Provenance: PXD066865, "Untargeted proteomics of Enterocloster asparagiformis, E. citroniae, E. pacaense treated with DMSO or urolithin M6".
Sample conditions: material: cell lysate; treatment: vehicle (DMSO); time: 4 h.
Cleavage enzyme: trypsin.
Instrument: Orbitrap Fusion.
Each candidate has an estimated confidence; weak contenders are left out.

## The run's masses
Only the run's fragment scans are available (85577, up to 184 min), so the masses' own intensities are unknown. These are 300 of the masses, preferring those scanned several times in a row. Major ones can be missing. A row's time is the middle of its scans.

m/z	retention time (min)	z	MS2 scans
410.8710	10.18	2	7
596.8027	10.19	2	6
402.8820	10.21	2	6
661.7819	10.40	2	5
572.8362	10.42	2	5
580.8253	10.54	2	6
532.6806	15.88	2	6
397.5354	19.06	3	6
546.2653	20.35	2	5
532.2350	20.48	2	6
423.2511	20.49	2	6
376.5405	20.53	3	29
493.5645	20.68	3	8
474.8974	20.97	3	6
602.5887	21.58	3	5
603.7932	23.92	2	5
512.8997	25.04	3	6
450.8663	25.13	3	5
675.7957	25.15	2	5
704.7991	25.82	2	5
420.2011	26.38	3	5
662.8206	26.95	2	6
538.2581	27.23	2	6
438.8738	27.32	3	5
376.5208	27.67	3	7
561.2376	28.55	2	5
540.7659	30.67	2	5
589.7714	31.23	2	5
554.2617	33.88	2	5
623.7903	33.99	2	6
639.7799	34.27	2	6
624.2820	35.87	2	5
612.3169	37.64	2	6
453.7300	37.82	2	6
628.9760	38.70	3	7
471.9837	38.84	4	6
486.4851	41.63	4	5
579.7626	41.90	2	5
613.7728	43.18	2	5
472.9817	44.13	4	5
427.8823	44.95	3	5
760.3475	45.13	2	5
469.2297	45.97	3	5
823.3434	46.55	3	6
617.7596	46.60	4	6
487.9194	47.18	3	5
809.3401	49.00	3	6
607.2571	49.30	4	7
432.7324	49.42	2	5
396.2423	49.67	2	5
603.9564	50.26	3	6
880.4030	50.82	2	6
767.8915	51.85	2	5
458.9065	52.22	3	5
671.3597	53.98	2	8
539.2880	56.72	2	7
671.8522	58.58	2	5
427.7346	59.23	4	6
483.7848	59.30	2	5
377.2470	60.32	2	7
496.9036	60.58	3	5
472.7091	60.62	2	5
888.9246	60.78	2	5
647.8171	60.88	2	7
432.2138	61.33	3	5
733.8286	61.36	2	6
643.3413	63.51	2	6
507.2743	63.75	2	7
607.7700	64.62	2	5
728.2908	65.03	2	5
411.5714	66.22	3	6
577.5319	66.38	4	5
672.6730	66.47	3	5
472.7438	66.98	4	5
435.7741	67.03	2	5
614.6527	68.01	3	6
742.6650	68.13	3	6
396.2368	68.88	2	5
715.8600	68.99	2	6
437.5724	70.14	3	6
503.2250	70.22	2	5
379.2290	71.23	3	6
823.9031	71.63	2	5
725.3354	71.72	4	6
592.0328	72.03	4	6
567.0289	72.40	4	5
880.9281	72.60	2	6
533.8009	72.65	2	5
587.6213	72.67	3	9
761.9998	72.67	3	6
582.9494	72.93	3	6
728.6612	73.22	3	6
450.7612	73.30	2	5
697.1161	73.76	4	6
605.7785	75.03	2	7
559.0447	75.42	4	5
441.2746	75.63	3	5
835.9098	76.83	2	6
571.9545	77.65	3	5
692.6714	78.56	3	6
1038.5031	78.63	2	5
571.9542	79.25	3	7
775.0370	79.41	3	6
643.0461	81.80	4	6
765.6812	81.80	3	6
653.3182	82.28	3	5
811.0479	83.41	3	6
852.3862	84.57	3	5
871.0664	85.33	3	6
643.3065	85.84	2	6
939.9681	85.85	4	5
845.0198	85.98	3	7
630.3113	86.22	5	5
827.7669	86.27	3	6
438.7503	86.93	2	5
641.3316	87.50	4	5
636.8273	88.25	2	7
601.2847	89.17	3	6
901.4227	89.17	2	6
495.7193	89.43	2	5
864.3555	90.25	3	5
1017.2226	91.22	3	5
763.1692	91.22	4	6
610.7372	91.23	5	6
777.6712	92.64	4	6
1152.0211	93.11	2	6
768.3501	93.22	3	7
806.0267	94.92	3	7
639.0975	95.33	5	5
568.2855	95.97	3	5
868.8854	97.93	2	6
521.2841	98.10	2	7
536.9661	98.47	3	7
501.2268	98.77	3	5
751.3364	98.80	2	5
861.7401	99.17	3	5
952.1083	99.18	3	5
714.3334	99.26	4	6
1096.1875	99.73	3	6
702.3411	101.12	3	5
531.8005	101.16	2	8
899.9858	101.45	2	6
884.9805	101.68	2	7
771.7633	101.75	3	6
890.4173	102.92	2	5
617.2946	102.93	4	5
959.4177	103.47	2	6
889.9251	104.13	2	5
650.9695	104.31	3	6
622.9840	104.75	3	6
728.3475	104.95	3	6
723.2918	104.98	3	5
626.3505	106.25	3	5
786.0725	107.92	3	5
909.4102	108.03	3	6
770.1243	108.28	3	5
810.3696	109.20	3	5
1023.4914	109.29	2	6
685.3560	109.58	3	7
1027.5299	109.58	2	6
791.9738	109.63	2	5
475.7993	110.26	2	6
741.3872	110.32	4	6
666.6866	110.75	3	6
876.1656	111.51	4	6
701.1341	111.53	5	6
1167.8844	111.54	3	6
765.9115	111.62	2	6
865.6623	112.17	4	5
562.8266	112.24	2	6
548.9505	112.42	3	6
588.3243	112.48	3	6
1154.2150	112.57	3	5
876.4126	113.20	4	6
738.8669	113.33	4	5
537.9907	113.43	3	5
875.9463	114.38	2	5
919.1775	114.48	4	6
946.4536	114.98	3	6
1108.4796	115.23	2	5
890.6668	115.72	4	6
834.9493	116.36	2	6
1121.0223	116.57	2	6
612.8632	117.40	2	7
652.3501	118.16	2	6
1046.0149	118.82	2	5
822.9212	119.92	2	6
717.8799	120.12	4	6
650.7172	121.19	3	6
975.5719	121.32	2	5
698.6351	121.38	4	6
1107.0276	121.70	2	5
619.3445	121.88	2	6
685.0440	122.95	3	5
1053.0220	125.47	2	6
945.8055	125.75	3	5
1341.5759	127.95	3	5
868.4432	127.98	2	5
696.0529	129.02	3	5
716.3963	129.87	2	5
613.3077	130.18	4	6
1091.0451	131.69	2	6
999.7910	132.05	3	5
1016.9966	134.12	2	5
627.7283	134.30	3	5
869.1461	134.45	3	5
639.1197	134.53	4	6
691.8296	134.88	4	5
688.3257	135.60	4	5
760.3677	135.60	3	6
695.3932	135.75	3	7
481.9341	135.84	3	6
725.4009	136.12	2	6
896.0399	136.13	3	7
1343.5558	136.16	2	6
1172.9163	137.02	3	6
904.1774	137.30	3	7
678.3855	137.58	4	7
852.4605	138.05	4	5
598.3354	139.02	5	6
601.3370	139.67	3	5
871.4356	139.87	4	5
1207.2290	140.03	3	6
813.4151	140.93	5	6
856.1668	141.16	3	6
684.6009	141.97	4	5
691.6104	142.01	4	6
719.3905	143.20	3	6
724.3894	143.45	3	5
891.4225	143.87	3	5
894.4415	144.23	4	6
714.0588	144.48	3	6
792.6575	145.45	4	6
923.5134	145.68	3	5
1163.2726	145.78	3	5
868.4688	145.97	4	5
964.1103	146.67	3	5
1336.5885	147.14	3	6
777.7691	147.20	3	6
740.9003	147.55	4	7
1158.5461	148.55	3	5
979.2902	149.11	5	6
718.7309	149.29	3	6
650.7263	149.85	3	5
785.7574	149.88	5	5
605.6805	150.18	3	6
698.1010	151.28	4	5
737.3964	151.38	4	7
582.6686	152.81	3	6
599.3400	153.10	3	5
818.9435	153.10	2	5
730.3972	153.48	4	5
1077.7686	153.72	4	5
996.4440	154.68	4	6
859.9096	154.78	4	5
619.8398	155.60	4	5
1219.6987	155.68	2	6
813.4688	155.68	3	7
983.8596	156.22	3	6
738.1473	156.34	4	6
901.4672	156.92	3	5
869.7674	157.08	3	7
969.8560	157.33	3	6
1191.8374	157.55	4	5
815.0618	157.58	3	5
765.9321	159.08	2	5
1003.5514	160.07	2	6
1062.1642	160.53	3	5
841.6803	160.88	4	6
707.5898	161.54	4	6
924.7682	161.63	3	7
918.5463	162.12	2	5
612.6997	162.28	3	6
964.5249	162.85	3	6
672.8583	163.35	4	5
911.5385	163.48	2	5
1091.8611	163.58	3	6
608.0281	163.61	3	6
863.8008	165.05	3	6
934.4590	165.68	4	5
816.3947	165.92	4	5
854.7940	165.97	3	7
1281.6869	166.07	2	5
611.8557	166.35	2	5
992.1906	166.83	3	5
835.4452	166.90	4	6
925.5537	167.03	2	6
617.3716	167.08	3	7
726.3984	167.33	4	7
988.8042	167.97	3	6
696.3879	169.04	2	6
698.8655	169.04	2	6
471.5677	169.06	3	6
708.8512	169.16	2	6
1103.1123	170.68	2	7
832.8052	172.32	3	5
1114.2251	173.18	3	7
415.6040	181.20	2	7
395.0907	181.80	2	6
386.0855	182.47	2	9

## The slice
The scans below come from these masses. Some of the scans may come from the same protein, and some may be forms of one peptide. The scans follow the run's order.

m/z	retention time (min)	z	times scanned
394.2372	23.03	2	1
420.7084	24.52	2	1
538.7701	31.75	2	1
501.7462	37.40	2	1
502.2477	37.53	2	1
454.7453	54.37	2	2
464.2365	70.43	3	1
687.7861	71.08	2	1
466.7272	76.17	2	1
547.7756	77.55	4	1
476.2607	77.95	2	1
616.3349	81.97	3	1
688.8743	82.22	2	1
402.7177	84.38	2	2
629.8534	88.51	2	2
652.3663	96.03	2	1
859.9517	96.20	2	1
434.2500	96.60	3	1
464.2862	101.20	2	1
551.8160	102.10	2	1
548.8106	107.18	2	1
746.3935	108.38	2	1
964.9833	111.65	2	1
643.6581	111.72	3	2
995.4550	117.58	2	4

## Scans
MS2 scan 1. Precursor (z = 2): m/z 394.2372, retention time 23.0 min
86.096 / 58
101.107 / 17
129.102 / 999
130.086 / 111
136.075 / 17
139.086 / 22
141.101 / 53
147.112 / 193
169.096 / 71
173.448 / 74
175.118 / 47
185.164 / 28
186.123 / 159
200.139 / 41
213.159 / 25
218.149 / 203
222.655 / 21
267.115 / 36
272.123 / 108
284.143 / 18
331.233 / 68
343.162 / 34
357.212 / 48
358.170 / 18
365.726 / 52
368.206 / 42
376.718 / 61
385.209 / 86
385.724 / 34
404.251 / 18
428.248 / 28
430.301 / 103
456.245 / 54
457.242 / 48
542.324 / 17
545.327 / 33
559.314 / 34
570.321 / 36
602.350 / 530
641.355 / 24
Fragment assignments: [(147.112, "y1 +K"), (218.149, "y2 +A"), (331.233, "y3 +L"), (430.301, "y4 +V"), (545.327, "y5 +D"), (602.350, "y6 +G"), (365.726, "y7^2+ +K"), (186.123, "b2 +GK"), (358.170, "b4 +GD"), (457.242, "b5 +V"), (570.321, "b6 +L"), (641.355, "b7 +A"), (129.102, "y1-H2O"), (130.086, "y1-NH3"), (200.139, "y2-H2O"), (357.212, "y7-NH3^2+"), (169.096, "b2-NH3"), (542.324, "a6"), (385.724, "parent-NH3^2+"), (185.164, "internal VL-CO"), (213.159, "internal VL"), (272.123, "internal GDV"), (385.209, "internal GDVL"), (86.096, "immonium L/I"), (101.107, "immonium K")]
Rank 1: GKGDVLAK
Est. probability: 0.99
Protein: DNA topoisomerase 1 (topA, A0A3E2VGG0, Enterocloster citroniae)

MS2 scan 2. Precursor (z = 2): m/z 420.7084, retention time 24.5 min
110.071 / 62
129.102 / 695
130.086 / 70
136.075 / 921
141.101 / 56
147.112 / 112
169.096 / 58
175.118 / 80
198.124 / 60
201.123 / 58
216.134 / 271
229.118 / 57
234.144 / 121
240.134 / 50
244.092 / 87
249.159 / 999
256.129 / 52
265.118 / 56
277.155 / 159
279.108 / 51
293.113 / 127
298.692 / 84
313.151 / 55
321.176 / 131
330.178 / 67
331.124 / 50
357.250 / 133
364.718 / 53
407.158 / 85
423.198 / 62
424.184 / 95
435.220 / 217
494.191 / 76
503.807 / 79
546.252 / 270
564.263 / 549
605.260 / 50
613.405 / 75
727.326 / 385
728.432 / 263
Fragment assignments: [(234.144, "y2 +KS"), (321.176, "y3 +S"), (435.220, "y4 +N"), (564.263, "y5 +E"), (727.326, "y6 +Y"), (277.155, "b2 +LY"), (216.134, "y2-H2O"), (546.252, "y5-H2O"), (249.159, "a2"), (244.092, "internal EN"), (265.118, "internal YE-CO"), (293.113, "internal YE"), (330.178, "internal NSK"), (331.124, "internal ENS"), (407.158, "internal YEN"), (494.191, "internal YENS"), (136.075, "immonium Y")]
Rank 1: LYENSKS
Est. probability: 0.99
Protein: Sodium:solute symporter family protein (WMQ36_29335, A0ABV1DFE1, Enterocloster hominis)

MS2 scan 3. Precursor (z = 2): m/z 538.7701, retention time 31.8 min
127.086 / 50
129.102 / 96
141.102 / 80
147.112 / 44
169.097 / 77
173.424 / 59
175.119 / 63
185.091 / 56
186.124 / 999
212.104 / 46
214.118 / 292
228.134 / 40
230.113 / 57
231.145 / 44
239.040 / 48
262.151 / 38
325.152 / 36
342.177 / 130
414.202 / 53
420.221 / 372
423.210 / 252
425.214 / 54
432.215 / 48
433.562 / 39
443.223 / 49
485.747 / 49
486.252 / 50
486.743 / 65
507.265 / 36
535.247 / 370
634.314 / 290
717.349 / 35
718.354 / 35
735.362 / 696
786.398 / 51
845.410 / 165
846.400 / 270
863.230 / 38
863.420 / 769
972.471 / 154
Fragment assignments: [(175.119, "y1 +R"), (262.151, "y2 +S"), (420.221, "y4 +GT"), (535.247, "y5 +D"), (634.314, "y6 +V"), (735.362, "y7 +T"), (863.420, "y8 +Q"), (432.215, "y8^2+"), (214.118, "b2 +NV"), (342.177, "b3 +Q"), (443.223, "b4 +T"), (717.349, "y7-H2O"), (845.410, "y8-H2O"), (846.400, "y8-NH3"), (423.210, "y8-H2O^2+"), (325.152, "b3-NH3"), (425.214, "b4-H2O"), (186.124, "a2"), (212.104, "internal QT-H2O"), (228.134, "internal VQ"), (230.113, "internal QT")]
Rank 1: NVQTVDGTSR
Est. probability: 0.99
Protein: PDZ domain-containing protein (ABID13_004092, A0A3E2VSB3, Enterocloster citroniae)

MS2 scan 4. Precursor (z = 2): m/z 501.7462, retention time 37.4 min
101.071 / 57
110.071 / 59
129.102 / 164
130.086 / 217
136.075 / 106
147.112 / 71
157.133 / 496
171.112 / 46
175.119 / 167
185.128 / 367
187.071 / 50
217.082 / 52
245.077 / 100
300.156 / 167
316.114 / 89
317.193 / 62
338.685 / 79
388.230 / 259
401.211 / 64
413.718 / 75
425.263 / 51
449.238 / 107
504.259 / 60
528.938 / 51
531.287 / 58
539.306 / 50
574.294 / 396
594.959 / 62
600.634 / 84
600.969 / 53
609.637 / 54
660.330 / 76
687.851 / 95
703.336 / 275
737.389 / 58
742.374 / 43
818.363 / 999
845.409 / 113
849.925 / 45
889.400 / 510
Fragment assignments: [(175.119, "y1 +R"), (317.193, "y3 +AA"), (388.230, "y4 +A"), (574.294, "y6 +AD"), (703.336, "y7 +E"), (818.363, "y8 +D"), (889.400, "y9 +A"), (185.128, "b2 +IA"), (300.156, "b3 +D"), (157.133, "a2"), (187.071, "internal AD"), (217.082, "internal DE-CO"), (245.077, "internal DE"), (316.114, "internal ADE")]
Rank 1: IADEADAAAR
Est. probability: 0.99
Protein: DNA topoisomerase 1 (topA, A0A3E2VGG0, Enterocloster citroniae)

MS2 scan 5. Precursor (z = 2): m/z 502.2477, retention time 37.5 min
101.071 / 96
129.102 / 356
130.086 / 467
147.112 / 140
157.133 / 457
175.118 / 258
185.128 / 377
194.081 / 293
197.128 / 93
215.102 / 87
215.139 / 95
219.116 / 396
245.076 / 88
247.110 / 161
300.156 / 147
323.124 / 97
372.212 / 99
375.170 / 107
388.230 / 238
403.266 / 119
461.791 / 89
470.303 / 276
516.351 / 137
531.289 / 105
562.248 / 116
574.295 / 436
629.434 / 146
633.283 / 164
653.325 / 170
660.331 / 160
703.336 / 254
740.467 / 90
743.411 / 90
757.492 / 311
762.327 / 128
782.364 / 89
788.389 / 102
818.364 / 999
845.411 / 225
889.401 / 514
Fragment assignments: [(175.118, "y1 +R"), (388.230, "y4 +AAA"), (574.295, "y6 +AD"), (703.336, "y7 +E"), (818.364, "y8 +D"), (889.401, "y9 +A"), (185.128, "b2 +IA"), (300.156, "b3 +D"), (157.133, "a2"), (245.076, "internal DE")]
Rank 1: IADEADAAAR picked at isotope +1
Est. probability: 0.99
Protein: DNA topoisomerase 1 (topA, A0A3E2VGG0, Enterocloster citroniae)

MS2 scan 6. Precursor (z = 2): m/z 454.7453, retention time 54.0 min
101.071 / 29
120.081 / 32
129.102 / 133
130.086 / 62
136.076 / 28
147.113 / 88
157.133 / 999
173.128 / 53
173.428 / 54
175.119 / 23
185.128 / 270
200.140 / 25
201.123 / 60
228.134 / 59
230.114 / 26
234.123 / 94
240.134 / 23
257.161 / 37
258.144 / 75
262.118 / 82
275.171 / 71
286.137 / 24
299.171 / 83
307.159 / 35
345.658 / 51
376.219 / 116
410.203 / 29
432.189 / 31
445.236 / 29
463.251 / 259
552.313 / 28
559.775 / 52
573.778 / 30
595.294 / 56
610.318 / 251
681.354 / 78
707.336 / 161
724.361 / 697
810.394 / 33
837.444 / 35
Fragment assignments: [(147.113, "y1 +K"), (275.171, "y2 +Q"), (376.219, "y3 +T"), (463.251, "y4 +S"), (610.318, "y5 +F"), (724.361, "y6 +N"), (837.444, "y7 +L"), (185.128, "b2 +AL"), (299.171, "b3 +N"), (129.102, "y1-H2O"), (130.086, "y1-NH3"), (257.161, "y2-H2O"), (258.144, "y2-NH3"), (445.236, "y4-H2O"), (707.336, "y6-NH3"), (157.133, "a2"), (200.140, "internal LN-CO"), (228.134, "internal LN"), (230.114, "internal TQ"), (234.123, "internal NF-CO"), (262.118, "internal NF"), (101.071, "immonium Q"), (120.081, "immonium F")]
Rank 1: ALNFSTQK
Est. probability: 0.99
Protein: DNA topoisomerase 1 (topA, A0A3E2VGG0, Enterocloster citroniae)

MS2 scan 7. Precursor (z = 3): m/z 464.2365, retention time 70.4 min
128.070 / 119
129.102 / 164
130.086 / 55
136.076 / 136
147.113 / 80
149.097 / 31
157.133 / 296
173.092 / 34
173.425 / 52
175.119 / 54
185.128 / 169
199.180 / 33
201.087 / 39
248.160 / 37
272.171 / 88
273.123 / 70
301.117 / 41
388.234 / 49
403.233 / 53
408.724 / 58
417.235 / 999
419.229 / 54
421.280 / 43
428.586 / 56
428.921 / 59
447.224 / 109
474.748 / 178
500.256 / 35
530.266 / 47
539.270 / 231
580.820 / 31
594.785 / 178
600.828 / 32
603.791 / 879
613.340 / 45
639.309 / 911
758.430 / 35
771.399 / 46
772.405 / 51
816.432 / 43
Fragment assignments: no assignments
Rank 1: no peptide assigned

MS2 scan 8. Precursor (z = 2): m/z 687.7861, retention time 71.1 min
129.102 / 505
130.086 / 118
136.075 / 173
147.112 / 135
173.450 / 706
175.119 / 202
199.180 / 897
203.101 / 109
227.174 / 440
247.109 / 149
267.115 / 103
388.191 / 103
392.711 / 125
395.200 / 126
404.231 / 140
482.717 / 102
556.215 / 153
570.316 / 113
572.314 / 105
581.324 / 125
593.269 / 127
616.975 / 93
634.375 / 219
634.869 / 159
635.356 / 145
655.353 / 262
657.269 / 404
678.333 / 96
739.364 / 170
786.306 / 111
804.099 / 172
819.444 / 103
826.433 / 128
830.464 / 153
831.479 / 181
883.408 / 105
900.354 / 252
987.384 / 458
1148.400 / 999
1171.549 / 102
Fragment assignments: [(175.119, "y1 +R"), (395.200, "y3 +GY"), (556.215, "y4 +C[+58.0055]"), (657.269, "y5 +T"), (786.306, "y6 +E"), (900.354, "y7 +N"), (987.384, "y8 +S"), (1148.400, "y9 +C[+58.0055]"), (227.174, "b2 +LL"), (388.191, "b3 +C[+58.0055]"), (199.180, "a2"), (136.075, "immonium Y")]
Rank 1: LLC[+58.0055]SNETC[+58.0055]GYR
Est. probability: 0.90
Protein: DNA topoisomerase 1 (topA, A0A3E2VGG0, Enterocloster citroniae)

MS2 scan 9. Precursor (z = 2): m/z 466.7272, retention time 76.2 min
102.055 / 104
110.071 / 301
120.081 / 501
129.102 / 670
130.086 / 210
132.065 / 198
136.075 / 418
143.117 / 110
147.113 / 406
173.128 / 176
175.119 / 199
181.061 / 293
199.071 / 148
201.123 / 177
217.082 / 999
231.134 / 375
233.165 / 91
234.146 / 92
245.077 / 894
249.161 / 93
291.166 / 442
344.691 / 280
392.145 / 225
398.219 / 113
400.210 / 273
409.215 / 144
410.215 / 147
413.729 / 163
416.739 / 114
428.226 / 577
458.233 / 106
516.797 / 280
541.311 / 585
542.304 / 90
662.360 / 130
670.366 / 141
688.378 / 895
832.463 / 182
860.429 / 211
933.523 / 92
Fragment assignments: no assignments
Rank 1: no confident match

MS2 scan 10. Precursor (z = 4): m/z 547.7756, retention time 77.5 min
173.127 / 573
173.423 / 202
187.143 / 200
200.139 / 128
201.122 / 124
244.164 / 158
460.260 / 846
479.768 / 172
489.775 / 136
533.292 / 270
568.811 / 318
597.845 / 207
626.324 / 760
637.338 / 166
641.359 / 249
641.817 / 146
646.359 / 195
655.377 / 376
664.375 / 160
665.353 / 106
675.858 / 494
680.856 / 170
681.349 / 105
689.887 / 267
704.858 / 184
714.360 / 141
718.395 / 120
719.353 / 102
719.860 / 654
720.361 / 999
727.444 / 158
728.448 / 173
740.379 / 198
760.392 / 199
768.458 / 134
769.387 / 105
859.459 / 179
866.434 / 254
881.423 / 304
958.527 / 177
Fragment assignments: [(244.164, "y2 +PK"), (727.444, "y6"), (489.775, "y9^2+ +GGH"), (533.292, "y10^2+ +S"), (568.811, "y11^2+ +A"), (626.324, "y12^2+ +D"), (675.858, "y13^2+ +V"), (740.379, "y14^2+ +E")]
Rank 1: FLGNNYEVDASGGHVRDLPK
Est. probability: 0.90
Protein: DNA topoisomerase 1 (topA, A0A3E2VGG0, Enterocloster citroniae)

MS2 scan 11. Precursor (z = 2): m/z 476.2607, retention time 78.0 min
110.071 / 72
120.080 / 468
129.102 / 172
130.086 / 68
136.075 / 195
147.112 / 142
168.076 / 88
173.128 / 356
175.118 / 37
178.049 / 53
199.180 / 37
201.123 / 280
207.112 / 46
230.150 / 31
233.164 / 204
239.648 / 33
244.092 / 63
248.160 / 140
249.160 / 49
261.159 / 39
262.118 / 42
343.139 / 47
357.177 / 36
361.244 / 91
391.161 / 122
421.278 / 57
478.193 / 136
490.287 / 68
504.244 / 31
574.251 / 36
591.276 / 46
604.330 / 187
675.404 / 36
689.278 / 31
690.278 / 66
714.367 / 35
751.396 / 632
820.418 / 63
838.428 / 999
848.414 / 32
Fragment assignments: [(147.112, "y1 +K"), (248.160, "y2 +T"), (361.244, "y3 +I"), (490.287, "y4 +E"), (604.330, "y5 +N"), (751.396, "y6 +F"), (838.428, "y7 +S"), (201.123, "b2 +IS"), (591.276, "b5 +FNE"), (129.102, "y1-H2O"), (130.086, "y1-NH3"), (230.150, "y2-H2O"), (820.418, "y7-H2O"), (574.251, "b5-NH3"), (173.128, "a2"), (244.092, "internal NE"), (262.118, "internal FN"), (357.177, "internal NEI"), (391.161, "internal FNE"), (478.193, "internal SFNE"), (504.244, "internal FNEI"), (120.080, "immonium F")]
Rank 1: ISFNEITK
Est. probability: 0.99
Protein: DNA topoisomerase 1 (topA, A0A3E2VGG0, Enterocloster citroniae)

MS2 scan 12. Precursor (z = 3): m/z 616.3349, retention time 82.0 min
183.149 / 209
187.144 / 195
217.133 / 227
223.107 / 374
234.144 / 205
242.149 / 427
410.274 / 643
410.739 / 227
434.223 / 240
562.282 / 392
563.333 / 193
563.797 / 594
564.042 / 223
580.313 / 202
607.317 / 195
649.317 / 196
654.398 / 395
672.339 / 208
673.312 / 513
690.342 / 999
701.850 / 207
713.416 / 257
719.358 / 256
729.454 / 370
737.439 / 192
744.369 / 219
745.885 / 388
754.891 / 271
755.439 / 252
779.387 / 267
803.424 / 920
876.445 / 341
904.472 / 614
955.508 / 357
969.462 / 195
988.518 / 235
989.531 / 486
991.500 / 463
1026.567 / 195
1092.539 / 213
Fragment assignments: [(234.144, "y2 +SK"), (434.223, "y4 +EA"), (562.282, "y5 +Q"), (690.342, "y6 +Q"), (803.424, "y7 +L"), (904.472, "y8 +T"), (991.500, "y9 +S"), (1092.539, "y10 +T"), (719.358, "y13^2+ +PFT"), (410.274, "b4"), (654.398, "b6 +PF"), (755.439, "b7 +T"), (672.339, "y6-H2O"), (673.312, "y6-NH3"), (737.439, "b7-H2O"), (1026.567, "b10-H2O"), (242.149, "internal LQ")]
Rank 1: KAPIPFTTSTLQQEASK
Est. probability: 0.99
Protein: DNA topoisomerase 1 (topA, A0A3E2VGG0, Enterocloster citroniae)

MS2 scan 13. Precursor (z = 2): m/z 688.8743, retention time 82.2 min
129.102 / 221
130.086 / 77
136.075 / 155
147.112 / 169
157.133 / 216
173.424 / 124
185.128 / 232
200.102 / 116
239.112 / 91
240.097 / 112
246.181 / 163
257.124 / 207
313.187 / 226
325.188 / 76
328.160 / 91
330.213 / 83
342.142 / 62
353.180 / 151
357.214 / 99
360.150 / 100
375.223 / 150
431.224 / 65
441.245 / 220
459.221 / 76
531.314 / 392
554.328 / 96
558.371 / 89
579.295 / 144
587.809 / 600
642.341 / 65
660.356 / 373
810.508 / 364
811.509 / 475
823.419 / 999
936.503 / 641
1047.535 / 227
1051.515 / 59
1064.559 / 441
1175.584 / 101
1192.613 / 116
Fragment assignments: [(147.112, "y1 +K"), (246.181, "y2 +V"), (375.223, "y3 +E"), (531.314, "y5 +GV"), (660.356, "y6 +E"), (823.419, "y7 +Y"), (936.503, "y8 +L"), (1064.559, "y9 +Q"), (1192.613, "y10 +Q"), (185.128, "b2 +LA"), (313.187, "b3 +Q"), (441.245, "b4 +Q"), (554.328, "b5 +L"), (129.102, "y1-H2O"), (130.086, "y1-NH3"), (357.214, "y3-H2O"), (642.341, "y6-H2O"), (1047.535, "y9-NH3"), (1175.584, "y10-NH3"), (587.809, "y10-H2O^2+"), (157.133, "a2"), (200.102, "internal AQ"), (257.124, "internal QQ"), (328.160, "internal AQQ"), (136.075, "immonium Y")]
Rank 1: LAQQLYEGVEVK
Est. probability: 0.99
Protein: DNA topoisomerase 1 (topA, A0A3E2VGG0, Enterocloster citroniae)

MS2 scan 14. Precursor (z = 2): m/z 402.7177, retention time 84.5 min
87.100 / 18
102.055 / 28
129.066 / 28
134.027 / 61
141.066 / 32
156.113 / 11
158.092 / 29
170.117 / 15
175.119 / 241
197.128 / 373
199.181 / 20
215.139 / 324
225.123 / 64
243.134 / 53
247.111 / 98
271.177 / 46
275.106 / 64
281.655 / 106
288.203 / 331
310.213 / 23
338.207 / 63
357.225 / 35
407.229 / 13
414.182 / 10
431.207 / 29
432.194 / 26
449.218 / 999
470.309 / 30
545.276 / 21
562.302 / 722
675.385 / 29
Fragment assignments: [(449.218, "y4"), (562.302, "y5 +I"), (281.655, "y5^2+"), (675.385, "y6 +L"), (243.134, "b2 +EL"), (431.207, "y4-H2O"), (432.194, "y4-NH3"), (545.276, "y5-NH3"), (225.123, "b2-H2O"), (338.207, "b3-H2O"), (102.055, "a1"), (215.139, "a2")]
Rank 1: ELIGMNK
Est. probability: 0.65
Protein: ATP-binding cassette domain-containing protein (ABID13_002813, A0A3E2VSG7, Enterocloster citroniae), if the peptide is right

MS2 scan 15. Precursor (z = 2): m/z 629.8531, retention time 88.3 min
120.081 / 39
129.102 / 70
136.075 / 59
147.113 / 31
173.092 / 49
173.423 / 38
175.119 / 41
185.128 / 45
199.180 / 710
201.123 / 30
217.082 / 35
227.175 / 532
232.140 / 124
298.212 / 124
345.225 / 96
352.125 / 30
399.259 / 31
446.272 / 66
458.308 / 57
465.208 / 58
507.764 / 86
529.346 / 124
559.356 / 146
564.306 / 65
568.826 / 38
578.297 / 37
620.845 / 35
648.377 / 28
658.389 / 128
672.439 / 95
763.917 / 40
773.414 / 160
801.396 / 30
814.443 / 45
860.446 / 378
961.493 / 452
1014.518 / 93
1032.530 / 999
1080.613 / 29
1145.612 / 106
Fragment assignments: [(175.119, "y1 +R"), (232.140, "y2 +G"), (345.225, "y3 +L"), (458.308, "y4 +L"), (529.346, "y5 +A"), (658.389, "y6 +E"), (773.414, "y7 +D"), (860.446, "y8 +S"), (961.493, "y9 +T"), (1032.530, "y10 +A"), (1145.612, "y11 +L"), (227.175, "b2 +IL"), (298.212, "b3 +A"), (399.259, "b4 +T"), (801.396, "b8"), (1014.518, "y10-H2O"), (507.764, "y10-H2O^2+"), (564.306, "y11-H2O^2+"), (199.180, "a2"), (620.845, "parent-H2O^2+"), (173.092, "internal AT"), (185.128, "internal LA")]
Rank 1: ILATSDEALLGR
Est. probability: 0.99
Protein: N5-carboxyaminoimidazole ribonucleotide mutase (purE, A0ABV1D2Z2, Enterocloster hominis)

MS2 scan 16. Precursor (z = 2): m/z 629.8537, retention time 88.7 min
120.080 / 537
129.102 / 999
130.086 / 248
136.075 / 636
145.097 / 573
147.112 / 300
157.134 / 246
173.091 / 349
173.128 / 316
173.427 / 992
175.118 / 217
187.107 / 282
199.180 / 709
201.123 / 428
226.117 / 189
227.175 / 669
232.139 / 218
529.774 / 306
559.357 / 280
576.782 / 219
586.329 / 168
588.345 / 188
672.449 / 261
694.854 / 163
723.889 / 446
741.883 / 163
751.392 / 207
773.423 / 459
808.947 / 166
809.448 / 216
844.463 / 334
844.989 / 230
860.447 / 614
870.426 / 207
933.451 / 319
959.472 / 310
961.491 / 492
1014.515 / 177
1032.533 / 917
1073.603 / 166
Same precursor as scan 15 and at about the same time. Recurring here: that scan's b2, y1, y2, y8, y9 and y10.
Fragment assignments: [(175.118, "y1 +R"), (232.139, "y2 +G"), (860.447, "y8"), (961.491, "y9 +T"), (1032.533, "y10 +A"), (227.175, "b2 +IL"), (1014.515, "y10-H2O"), (199.180, "a2")]
Rank 1: ILATSDEALLGR
Est. probability: 0.99
Protein: N5-carboxyaminoimidazole ribonucleotide mutase (purE, A0ABV1D2Z2, Enterocloster hominis)

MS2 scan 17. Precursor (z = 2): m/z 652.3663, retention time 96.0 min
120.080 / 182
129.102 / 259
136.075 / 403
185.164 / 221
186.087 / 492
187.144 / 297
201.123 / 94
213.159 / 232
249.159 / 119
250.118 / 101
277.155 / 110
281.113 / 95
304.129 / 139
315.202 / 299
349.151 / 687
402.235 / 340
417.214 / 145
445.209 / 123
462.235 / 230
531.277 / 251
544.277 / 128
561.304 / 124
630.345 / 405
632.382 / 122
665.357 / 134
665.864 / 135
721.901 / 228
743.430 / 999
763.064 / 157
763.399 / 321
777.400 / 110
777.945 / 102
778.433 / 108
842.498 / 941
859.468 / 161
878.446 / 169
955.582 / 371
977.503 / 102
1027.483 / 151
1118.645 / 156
Fragment assignments: [(315.202, "y3 +PAK"), (402.235, "y4 +S"), (531.277, "y5 +E"), (630.345, "y6 +V"), (743.430, "y7 +I"), (842.498, "y8 +V"), (955.582, "y9 +L"), (1118.645, "y10 +Y"), (186.087, "b2 +AN"), (349.151, "b3 +Y"), (462.235, "b4 +L"), (561.304, "b5 +V"), (129.102, "y1-H2O"), (201.123, "y2-NH3"), (445.209, "b4-NH3"), (544.277, "b5-NH3"), (185.164, "internal LV-CO"), (213.159, "internal LV"), (249.159, "internal YL-CO"), (277.155, "internal YL"), (136.075, "immonium Y")]
Rank 1: ANYLVIVESPAK
Est. probability: 0.99
Protein: DNA topoisomerase 1 (topA, A0A3E2VGG0, Enterocloster citroniae)

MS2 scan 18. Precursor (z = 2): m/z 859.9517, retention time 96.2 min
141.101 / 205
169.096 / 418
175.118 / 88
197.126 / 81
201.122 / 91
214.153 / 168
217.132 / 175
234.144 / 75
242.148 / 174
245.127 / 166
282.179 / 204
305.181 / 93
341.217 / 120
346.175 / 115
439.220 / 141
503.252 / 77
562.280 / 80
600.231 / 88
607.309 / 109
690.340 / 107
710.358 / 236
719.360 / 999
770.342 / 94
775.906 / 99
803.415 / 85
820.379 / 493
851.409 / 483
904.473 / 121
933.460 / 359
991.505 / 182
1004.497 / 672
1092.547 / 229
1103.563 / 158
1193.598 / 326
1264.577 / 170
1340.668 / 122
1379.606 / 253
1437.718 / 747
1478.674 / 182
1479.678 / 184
Compared with scan 12, the neutral mass is about 128.09 Da lighter. Shared peaks include scan 12's y2, y5, y6, y7, y8, y9, y10 and y13^2+. Shifted by that mass: scan 12's b4 to 282.179 (b3 here).
Fragment assignments: [(234.144, "y2 +SK"), (305.181, "y3 +A"), (562.280, "y5 +QE"), (690.340, "y6 +Q"), (803.415, "y7 +L"), (904.473, "y8 +T"), (991.505, "y9 +S"), (1092.547, "y10 +T"), (1193.598, "y11 +T"), (1340.668, "y12 +F"), (1437.718, "y13 +P"), (719.360, "y13^2+"), (775.906, "y14^2+ +I"), (169.096, "b2 +AP"), (282.179, "b3 +I"), (710.358, "y13-H2O^2+"), (141.101, "a2"), (214.153, "internal LQ-CO"), (217.132, "internal PF-CO"), (242.148, "internal LQ"), (245.127, "internal PF"), (346.175, "internal PFT")]
Rank 1: APIPFTTSTLQQEASK
Est. probability: 0.99
Protein: DNA topoisomerase 1 (topA, A0A3E2VGG0, Enterocloster citroniae)

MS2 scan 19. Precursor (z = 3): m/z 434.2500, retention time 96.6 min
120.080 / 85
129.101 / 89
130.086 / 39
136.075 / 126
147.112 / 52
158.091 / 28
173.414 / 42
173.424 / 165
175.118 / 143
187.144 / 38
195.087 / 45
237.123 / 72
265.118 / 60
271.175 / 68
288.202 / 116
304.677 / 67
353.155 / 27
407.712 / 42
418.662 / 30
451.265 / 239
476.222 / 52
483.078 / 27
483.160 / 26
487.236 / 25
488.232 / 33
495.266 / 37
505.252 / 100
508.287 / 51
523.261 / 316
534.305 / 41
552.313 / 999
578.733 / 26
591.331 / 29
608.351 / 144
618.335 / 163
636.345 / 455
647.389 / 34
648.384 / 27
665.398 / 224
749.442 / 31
Fragment assignments: [(175.118, "y1 +R"), (288.202, "y2 +L"), (451.265, "y3 +Y"), (552.313, "y4 +T"), (665.398, "y5 +I"), (195.087, "b2 +GH"), (353.155, "b4 +GT"), (523.261, "b6 +LG"), (636.345, "b7 +L"), (158.091, "y1-NH3"), (271.175, "y2-NH3"), (534.305, "y4-H2O"), (647.389, "y5-H2O"), (505.252, "b6-H2O"), (618.335, "b7-H2O"), (495.266, "a6"), (608.351, "a7"), (237.123, "internal TY-CO"), (265.118, "internal TY"), (136.075, "immonium Y")]
Rank 1: GHGTLGLITYLR
Est. probability: 0.50
Other candidates: GHGTIGLITYLR, probability 0.50
Mass alone cannot separate the I and L versions.
Protein: DNA topoisomerase 1 (topA, A0A3E2VGG0, Enterocloster citroniae)

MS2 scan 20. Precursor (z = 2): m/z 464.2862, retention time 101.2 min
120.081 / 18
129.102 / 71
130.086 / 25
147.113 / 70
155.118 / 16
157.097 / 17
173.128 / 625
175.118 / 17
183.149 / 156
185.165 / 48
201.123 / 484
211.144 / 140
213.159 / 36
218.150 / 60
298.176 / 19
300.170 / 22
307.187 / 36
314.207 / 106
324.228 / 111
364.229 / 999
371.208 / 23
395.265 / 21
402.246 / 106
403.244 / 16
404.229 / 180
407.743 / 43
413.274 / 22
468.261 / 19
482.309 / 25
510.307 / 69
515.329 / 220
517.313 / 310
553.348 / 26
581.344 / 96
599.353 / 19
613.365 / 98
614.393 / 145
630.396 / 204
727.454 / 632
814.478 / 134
Fragment assignments: [(147.113, "y1 +K"), (218.150, "y2 +A"), (404.229, "y3 +W"), (517.313, "y4 +L"), (630.396, "y5 +L"), (727.454, "y6 +P"), (364.229, "y6^2+"), (814.478, "y7 +S"), (407.743, "y7^2+"), (201.123, "b2 +IS"), (298.176, "b3 +P"), (129.102, "y1-H2O"), (130.086, "y1-NH3"), (613.365, "y5-NH3"), (307.187, "y5-NH3^2+"), (173.128, "a2"), (183.149, "internal PL-CO"), (211.144, "internal PL"), (300.170, "internal LW"), (324.228, "internal PLL"), (371.208, "internal LWA"), (510.307, "internal PLLW"), (581.344, "internal PLLWA")]
Rank 1: ISPLLWAK
Est. probability: 0.99
Protein: DNA topoisomerase 1 (topA, A0A3E2VGG0, Enterocloster citroniae)

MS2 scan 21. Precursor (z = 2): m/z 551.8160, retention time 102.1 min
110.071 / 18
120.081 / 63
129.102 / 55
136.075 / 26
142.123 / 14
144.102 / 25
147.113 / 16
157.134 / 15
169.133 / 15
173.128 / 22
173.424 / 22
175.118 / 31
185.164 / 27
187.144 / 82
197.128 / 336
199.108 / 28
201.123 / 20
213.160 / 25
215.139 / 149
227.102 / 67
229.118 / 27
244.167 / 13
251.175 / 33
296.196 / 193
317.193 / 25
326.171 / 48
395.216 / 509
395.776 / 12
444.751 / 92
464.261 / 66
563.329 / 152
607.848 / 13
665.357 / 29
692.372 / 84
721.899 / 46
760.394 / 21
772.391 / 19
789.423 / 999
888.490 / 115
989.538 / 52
Fragment assignments: [(175.118, "y1 +R"), (317.193, "y3 +AA"), (464.261, "y4 +F"), (563.329, "y5 +V"), (692.372, "y6 +E"), (789.423, "y7 +P"), (395.216, "y7^2+"), (888.490, "y8 +V"), (444.751, "y8^2+"), (989.538, "y9 +T"), (215.139, "b2 +IT"), (772.391, "y7-NH3"), (197.128, "b2-H2O"), (296.196, "b3-H2O"), (187.144, "a2"), (173.128, "internal TV-CO"), (199.108, "internal PE-CO"), (201.123, "internal TV"), (227.102, "internal PE"), (229.118, "internal EV"), (326.171, "internal VPE"), (120.081, "immonium F")]
Rank 1: ITVPEVFAAR
Est. probability: 0.99
Protein: Sodium:solute symporter family protein (WMQ36_29335, A0ABV1DFE1, Enterocloster hominis)

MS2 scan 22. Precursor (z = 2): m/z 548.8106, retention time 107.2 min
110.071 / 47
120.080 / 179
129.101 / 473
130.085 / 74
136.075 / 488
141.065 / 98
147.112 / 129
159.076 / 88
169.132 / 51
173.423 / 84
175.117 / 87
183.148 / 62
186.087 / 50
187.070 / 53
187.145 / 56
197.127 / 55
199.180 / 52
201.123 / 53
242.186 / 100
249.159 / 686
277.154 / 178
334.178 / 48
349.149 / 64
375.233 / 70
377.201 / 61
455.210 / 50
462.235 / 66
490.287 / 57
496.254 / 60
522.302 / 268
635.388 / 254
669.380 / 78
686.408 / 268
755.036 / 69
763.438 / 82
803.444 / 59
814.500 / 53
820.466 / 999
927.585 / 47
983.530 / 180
Fragment assignments: [(175.117, "y1 +R"), (375.233, "y3 +SL"), (522.302, "y4 +F"), (635.388, "y5 +I"), (763.438, "y6 +Q"), (820.466, "y7 +G"), (983.530, "y8 +Y"), (277.154, "b2 +LY"), (334.178, "b3 +G"), (462.235, "b4 +Q"), (803.444, "y7-NH3"), (249.159, "a2"), (186.087, "internal GQ"), (201.123, "internal SL"), (349.149, "internal YGQ"), (120.080, "immonium F"), (136.075, "immonium Y")]
Rank 1: LYGQIFSLR
Est. probability: 0.99
Protein: Alanyl-tRNA synthetase (ABID13_001126, A0ABV2FU12, Enterocloster citroniae)

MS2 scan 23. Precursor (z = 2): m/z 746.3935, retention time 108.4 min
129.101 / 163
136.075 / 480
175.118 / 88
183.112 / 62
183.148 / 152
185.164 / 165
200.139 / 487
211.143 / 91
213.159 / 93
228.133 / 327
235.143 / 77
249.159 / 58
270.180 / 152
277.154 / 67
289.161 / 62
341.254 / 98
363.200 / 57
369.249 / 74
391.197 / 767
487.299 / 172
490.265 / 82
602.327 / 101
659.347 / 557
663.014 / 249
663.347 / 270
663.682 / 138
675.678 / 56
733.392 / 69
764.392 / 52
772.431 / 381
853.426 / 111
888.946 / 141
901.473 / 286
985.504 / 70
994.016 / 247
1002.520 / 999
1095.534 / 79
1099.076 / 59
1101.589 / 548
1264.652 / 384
Fragment assignments: [(175.118, "y1 +R"), (289.161, "y2 +N"), (487.299, "y4 +VV"), (602.327, "y5 +D"), (659.347, "y6 +G"), (772.431, "y7 +L"), (901.473, "y8 +E"), (1002.520, "y9 +T"), (1101.589, "y10 +V"), (1264.652, "y11 +Y"), (228.133, "b2 +NL"), (391.197, "b3 +Y"), (490.265, "b4 +V"), (200.139, "a2"), (363.200, "a3"), (249.159, "internal LY-CO"), (277.154, "internal LY"), (136.075, "immonium Y")]
Rank 1: NLYVTELGDVVNR
Est. probability: 0.99
Protein: DNA topoisomerase 1 (topA, A0A3E2VGG0, Enterocloster citroniae)

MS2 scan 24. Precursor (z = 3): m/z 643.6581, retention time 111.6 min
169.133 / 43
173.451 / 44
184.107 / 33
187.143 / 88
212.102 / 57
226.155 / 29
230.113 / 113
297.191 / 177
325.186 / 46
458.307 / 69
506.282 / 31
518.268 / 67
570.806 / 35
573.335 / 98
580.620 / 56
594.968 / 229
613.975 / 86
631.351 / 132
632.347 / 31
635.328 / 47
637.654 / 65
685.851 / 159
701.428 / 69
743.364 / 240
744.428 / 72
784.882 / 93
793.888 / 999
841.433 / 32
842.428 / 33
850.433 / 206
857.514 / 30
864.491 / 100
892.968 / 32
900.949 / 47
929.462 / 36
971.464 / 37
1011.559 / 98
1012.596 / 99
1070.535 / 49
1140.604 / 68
Fragment assignments: [(458.307, "y4"), (573.335, "y5 +D"), (701.428, "y6 +K"), (864.491, "y7 +Y"), (1011.559, "y8 +F"), (506.282, "y8^2+"), (1140.604, "y9 +E"), (570.806, "y9^2+"), (635.328, "y10^2+ +E"), (685.851, "y11^2+ +T"), (743.364, "y12^2+ +D"), (793.888, "y13^2+ +T"), (850.433, "y14^2+ +I"), (900.949, "y15^2+ +T"), (929.462, "y16^2+ +G"), (230.113, "b3 +AGT"), (784.882, "y13-H2O^2+"), (212.102, "b3-H2O"), (325.186, "b4-H2O"), (637.654, "parent-H2O^3+")]
Rank 1: AGTITDTEEFYKDVLAR
Est. probability: 0.99
Protein: Phosphoenolpyruvate-dependent sugar phosphotransferase system, EIIA 2 (CLOSTASPAR_02915, C0D0X8, [Clostridium] asparagiforme)

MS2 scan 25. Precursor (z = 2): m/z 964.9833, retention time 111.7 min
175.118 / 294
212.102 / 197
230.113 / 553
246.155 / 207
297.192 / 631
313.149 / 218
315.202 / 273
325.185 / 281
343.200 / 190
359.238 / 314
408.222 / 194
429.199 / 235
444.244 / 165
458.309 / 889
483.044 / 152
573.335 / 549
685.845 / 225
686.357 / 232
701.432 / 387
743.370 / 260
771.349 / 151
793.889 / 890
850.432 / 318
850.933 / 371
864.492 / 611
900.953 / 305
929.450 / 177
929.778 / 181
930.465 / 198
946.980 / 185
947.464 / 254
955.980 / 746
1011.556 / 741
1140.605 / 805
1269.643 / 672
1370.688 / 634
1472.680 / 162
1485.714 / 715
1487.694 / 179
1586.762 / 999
The same neutral mass as scan 24, at another charge and at about the same time. Recurring here: scan 24's y8, y9, y11^2+, y12^2+, y13^2+, y14^2+, y15^2+ and y16^2+.
Fragment assignments: [(175.118, "y1 +R"), (246.155, "y2 +A"), (359.238, "y3 +L"), (458.309, "y4 +V"), (573.335, "y5 +D"), (701.432, "y6 +K"), (864.492, "y7 +Y"), (1011.556, "y8 +F"), (1140.605, "y9 +E"), (1269.643, "y10 +E"), (1370.688, "y11 +T"), (685.845, "y11^2+"), (1485.714, "y12 +D"), (743.370, "y12^2+"), (1586.762, "y13 +T"), (793.889, "y13^2+"), (850.432, "y14^2+ +I"), (900.953, "y15^2+ +T"), (929.450, "y16^2+ +G"), (230.113, "b3 +AGT"), (343.200, "b4 +I"), (444.244, "b5 +T"), (212.102, "b3-H2O"), (325.185, "b4-H2O"), (771.349, "b8-H2O"), (315.202, "a4"), (955.980, "parent-H2O^2+"), (850.933, "y14^2+ isotope")]
Rank 1: AGTITDTEEFYKDVLAR
Est. probability: 0.99
Protein: Phosphoenolpyruvate-dependent sugar phosphotransferase system, EIIA 2 (CLOSTASPAR_02915, C0D0X8, [Clostridium] asparagiforme)

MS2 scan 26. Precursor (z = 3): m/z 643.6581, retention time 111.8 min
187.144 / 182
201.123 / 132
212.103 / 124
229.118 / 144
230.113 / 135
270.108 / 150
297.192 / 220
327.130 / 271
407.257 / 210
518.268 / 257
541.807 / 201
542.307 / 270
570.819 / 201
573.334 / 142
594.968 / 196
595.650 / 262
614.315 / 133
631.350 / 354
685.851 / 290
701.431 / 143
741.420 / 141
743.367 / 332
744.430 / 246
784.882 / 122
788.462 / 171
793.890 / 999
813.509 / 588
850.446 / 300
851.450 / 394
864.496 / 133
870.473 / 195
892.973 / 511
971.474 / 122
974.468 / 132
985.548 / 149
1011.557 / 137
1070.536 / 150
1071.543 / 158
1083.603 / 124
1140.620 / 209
Same precursor as scan 24 and at about the same time. The peaks in common include that scan's b3, y5, y6, y7, y8, y11^2+, y12^2+ and y13^2+.
Fragment assignments: [(573.334, "y5"), (701.431, "y6 +K"), (864.496, "y7 +Y"), (1011.557, "y8 +F"), (685.851, "y11^2+ +TEE"), (743.367, "y12^2+ +D"), (793.890, "y13^2+ +T"), (230.113, "b3 +AGT"), (784.882, "y13-H2O^2+"), (212.103, "b3-H2O")]
Rank 1: AGTITDTEEFYKDVLAR
Est. probability: 0.99
Protein: Phosphoenolpyruvate-dependent sugar phosphotransferase system, EIIA 2 (CLOSTASPAR_02915, C0D0X8, [Clostridium] asparagiforme)

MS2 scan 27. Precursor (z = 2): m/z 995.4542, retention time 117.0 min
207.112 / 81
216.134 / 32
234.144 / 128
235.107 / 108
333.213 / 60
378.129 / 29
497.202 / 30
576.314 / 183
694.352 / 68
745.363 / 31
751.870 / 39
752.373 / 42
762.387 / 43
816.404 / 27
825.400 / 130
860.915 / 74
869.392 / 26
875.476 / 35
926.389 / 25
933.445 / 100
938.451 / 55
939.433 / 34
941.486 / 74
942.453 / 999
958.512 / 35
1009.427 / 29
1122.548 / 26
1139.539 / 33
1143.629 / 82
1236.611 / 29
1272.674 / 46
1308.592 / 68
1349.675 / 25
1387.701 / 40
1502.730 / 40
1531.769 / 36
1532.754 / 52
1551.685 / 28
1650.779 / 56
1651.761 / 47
Fragment assignments: no assignments
Rank 1: unknown

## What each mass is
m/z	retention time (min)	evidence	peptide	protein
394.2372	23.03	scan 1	GKGDVLAK	topA
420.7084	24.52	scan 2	LYENSKS	Sodium:solute symporter family protein (A0ABV1DFE1)
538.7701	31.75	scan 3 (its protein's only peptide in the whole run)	NVQTVDGTSR	PDZ domain-containing protein (A0A3E2VSB3) (rests on one peptide)
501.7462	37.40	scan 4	IADEADAAAR	topA
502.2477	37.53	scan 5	IADEADAAAR picked at isotope +1	topA
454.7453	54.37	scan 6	ALNFSTQK	topA
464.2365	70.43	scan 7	unknown	-
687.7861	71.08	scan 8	LLC[+58.0055]SNETC[+58.0055]GYR	topA
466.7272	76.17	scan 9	unknown	-
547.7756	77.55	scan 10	FLGNNYEVDASGGHVRDLPK	topA
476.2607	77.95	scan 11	ISFNEITK	topA
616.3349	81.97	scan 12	KAPIPFTTSTLQQEASK	topA
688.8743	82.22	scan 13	LAQQLYEGVEVK	topA
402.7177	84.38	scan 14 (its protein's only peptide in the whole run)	ELIGMNK (uncertain)	ATP-binding cassette domain-containing protein (A0A3E2VSG7), if the peptide is right (rests on one peptide)
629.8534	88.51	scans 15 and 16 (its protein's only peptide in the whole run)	ILATSDEALLGR	purE (rests on one peptide)
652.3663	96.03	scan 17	ANYLVIVESPAK	topA
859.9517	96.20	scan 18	APIPFTTSTLQQEASK	topA
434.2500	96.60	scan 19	GHGTLGLITYLR (I or L uncertain)	topA
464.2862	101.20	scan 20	ISPLLWAK	topA
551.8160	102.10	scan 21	ITVPEVFAAR	Sodium:solute symporter family protein (A0ABV1DFE1)
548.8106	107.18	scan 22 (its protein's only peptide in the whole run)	LYGQIFSLR	Alanyl-tRNA synthetase (A0ABV2FU12) (rests on one peptide)
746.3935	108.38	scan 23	NLYVTELGDVVNR	topA
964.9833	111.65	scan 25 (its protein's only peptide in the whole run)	AGTITDTEEFYKDVLAR	Phosphoenolpyruvate-dependent sugar phosphotransferase system, EIIA 2 (C0D0X8) (rests on one peptide)
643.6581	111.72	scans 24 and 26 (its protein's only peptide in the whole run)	AGTITDTEEFYKDVLAR	Phosphoenolpyruvate-dependent sugar phosphotransferase system, EIIA 2 (C0D0X8) (rests on one peptide)
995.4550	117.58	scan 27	unknown	-

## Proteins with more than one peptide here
- Scans 1, 4, 5, 6, 8, 10, 11, 12, 13, 17, 18, 19, 20 and 23: 13 peptides of DNA topoisomerase 1 (topA, A0A3E2VGG0, Enterocloster citroniae). These scans cover residues 2-13, 20-39, 59-66, 111-118, 153-160, 257-281, 285-308, 314-323, 505-517 and 679-689 of its 695 residues.
- Scans 2 and 21: 2 peptides of Sodium:solute symporter family protein (WMQ36_29335, A0ABV1DFE1, Enterocloster hominis). These scans cover residues 100-109 and 464-470 of its 470 residues.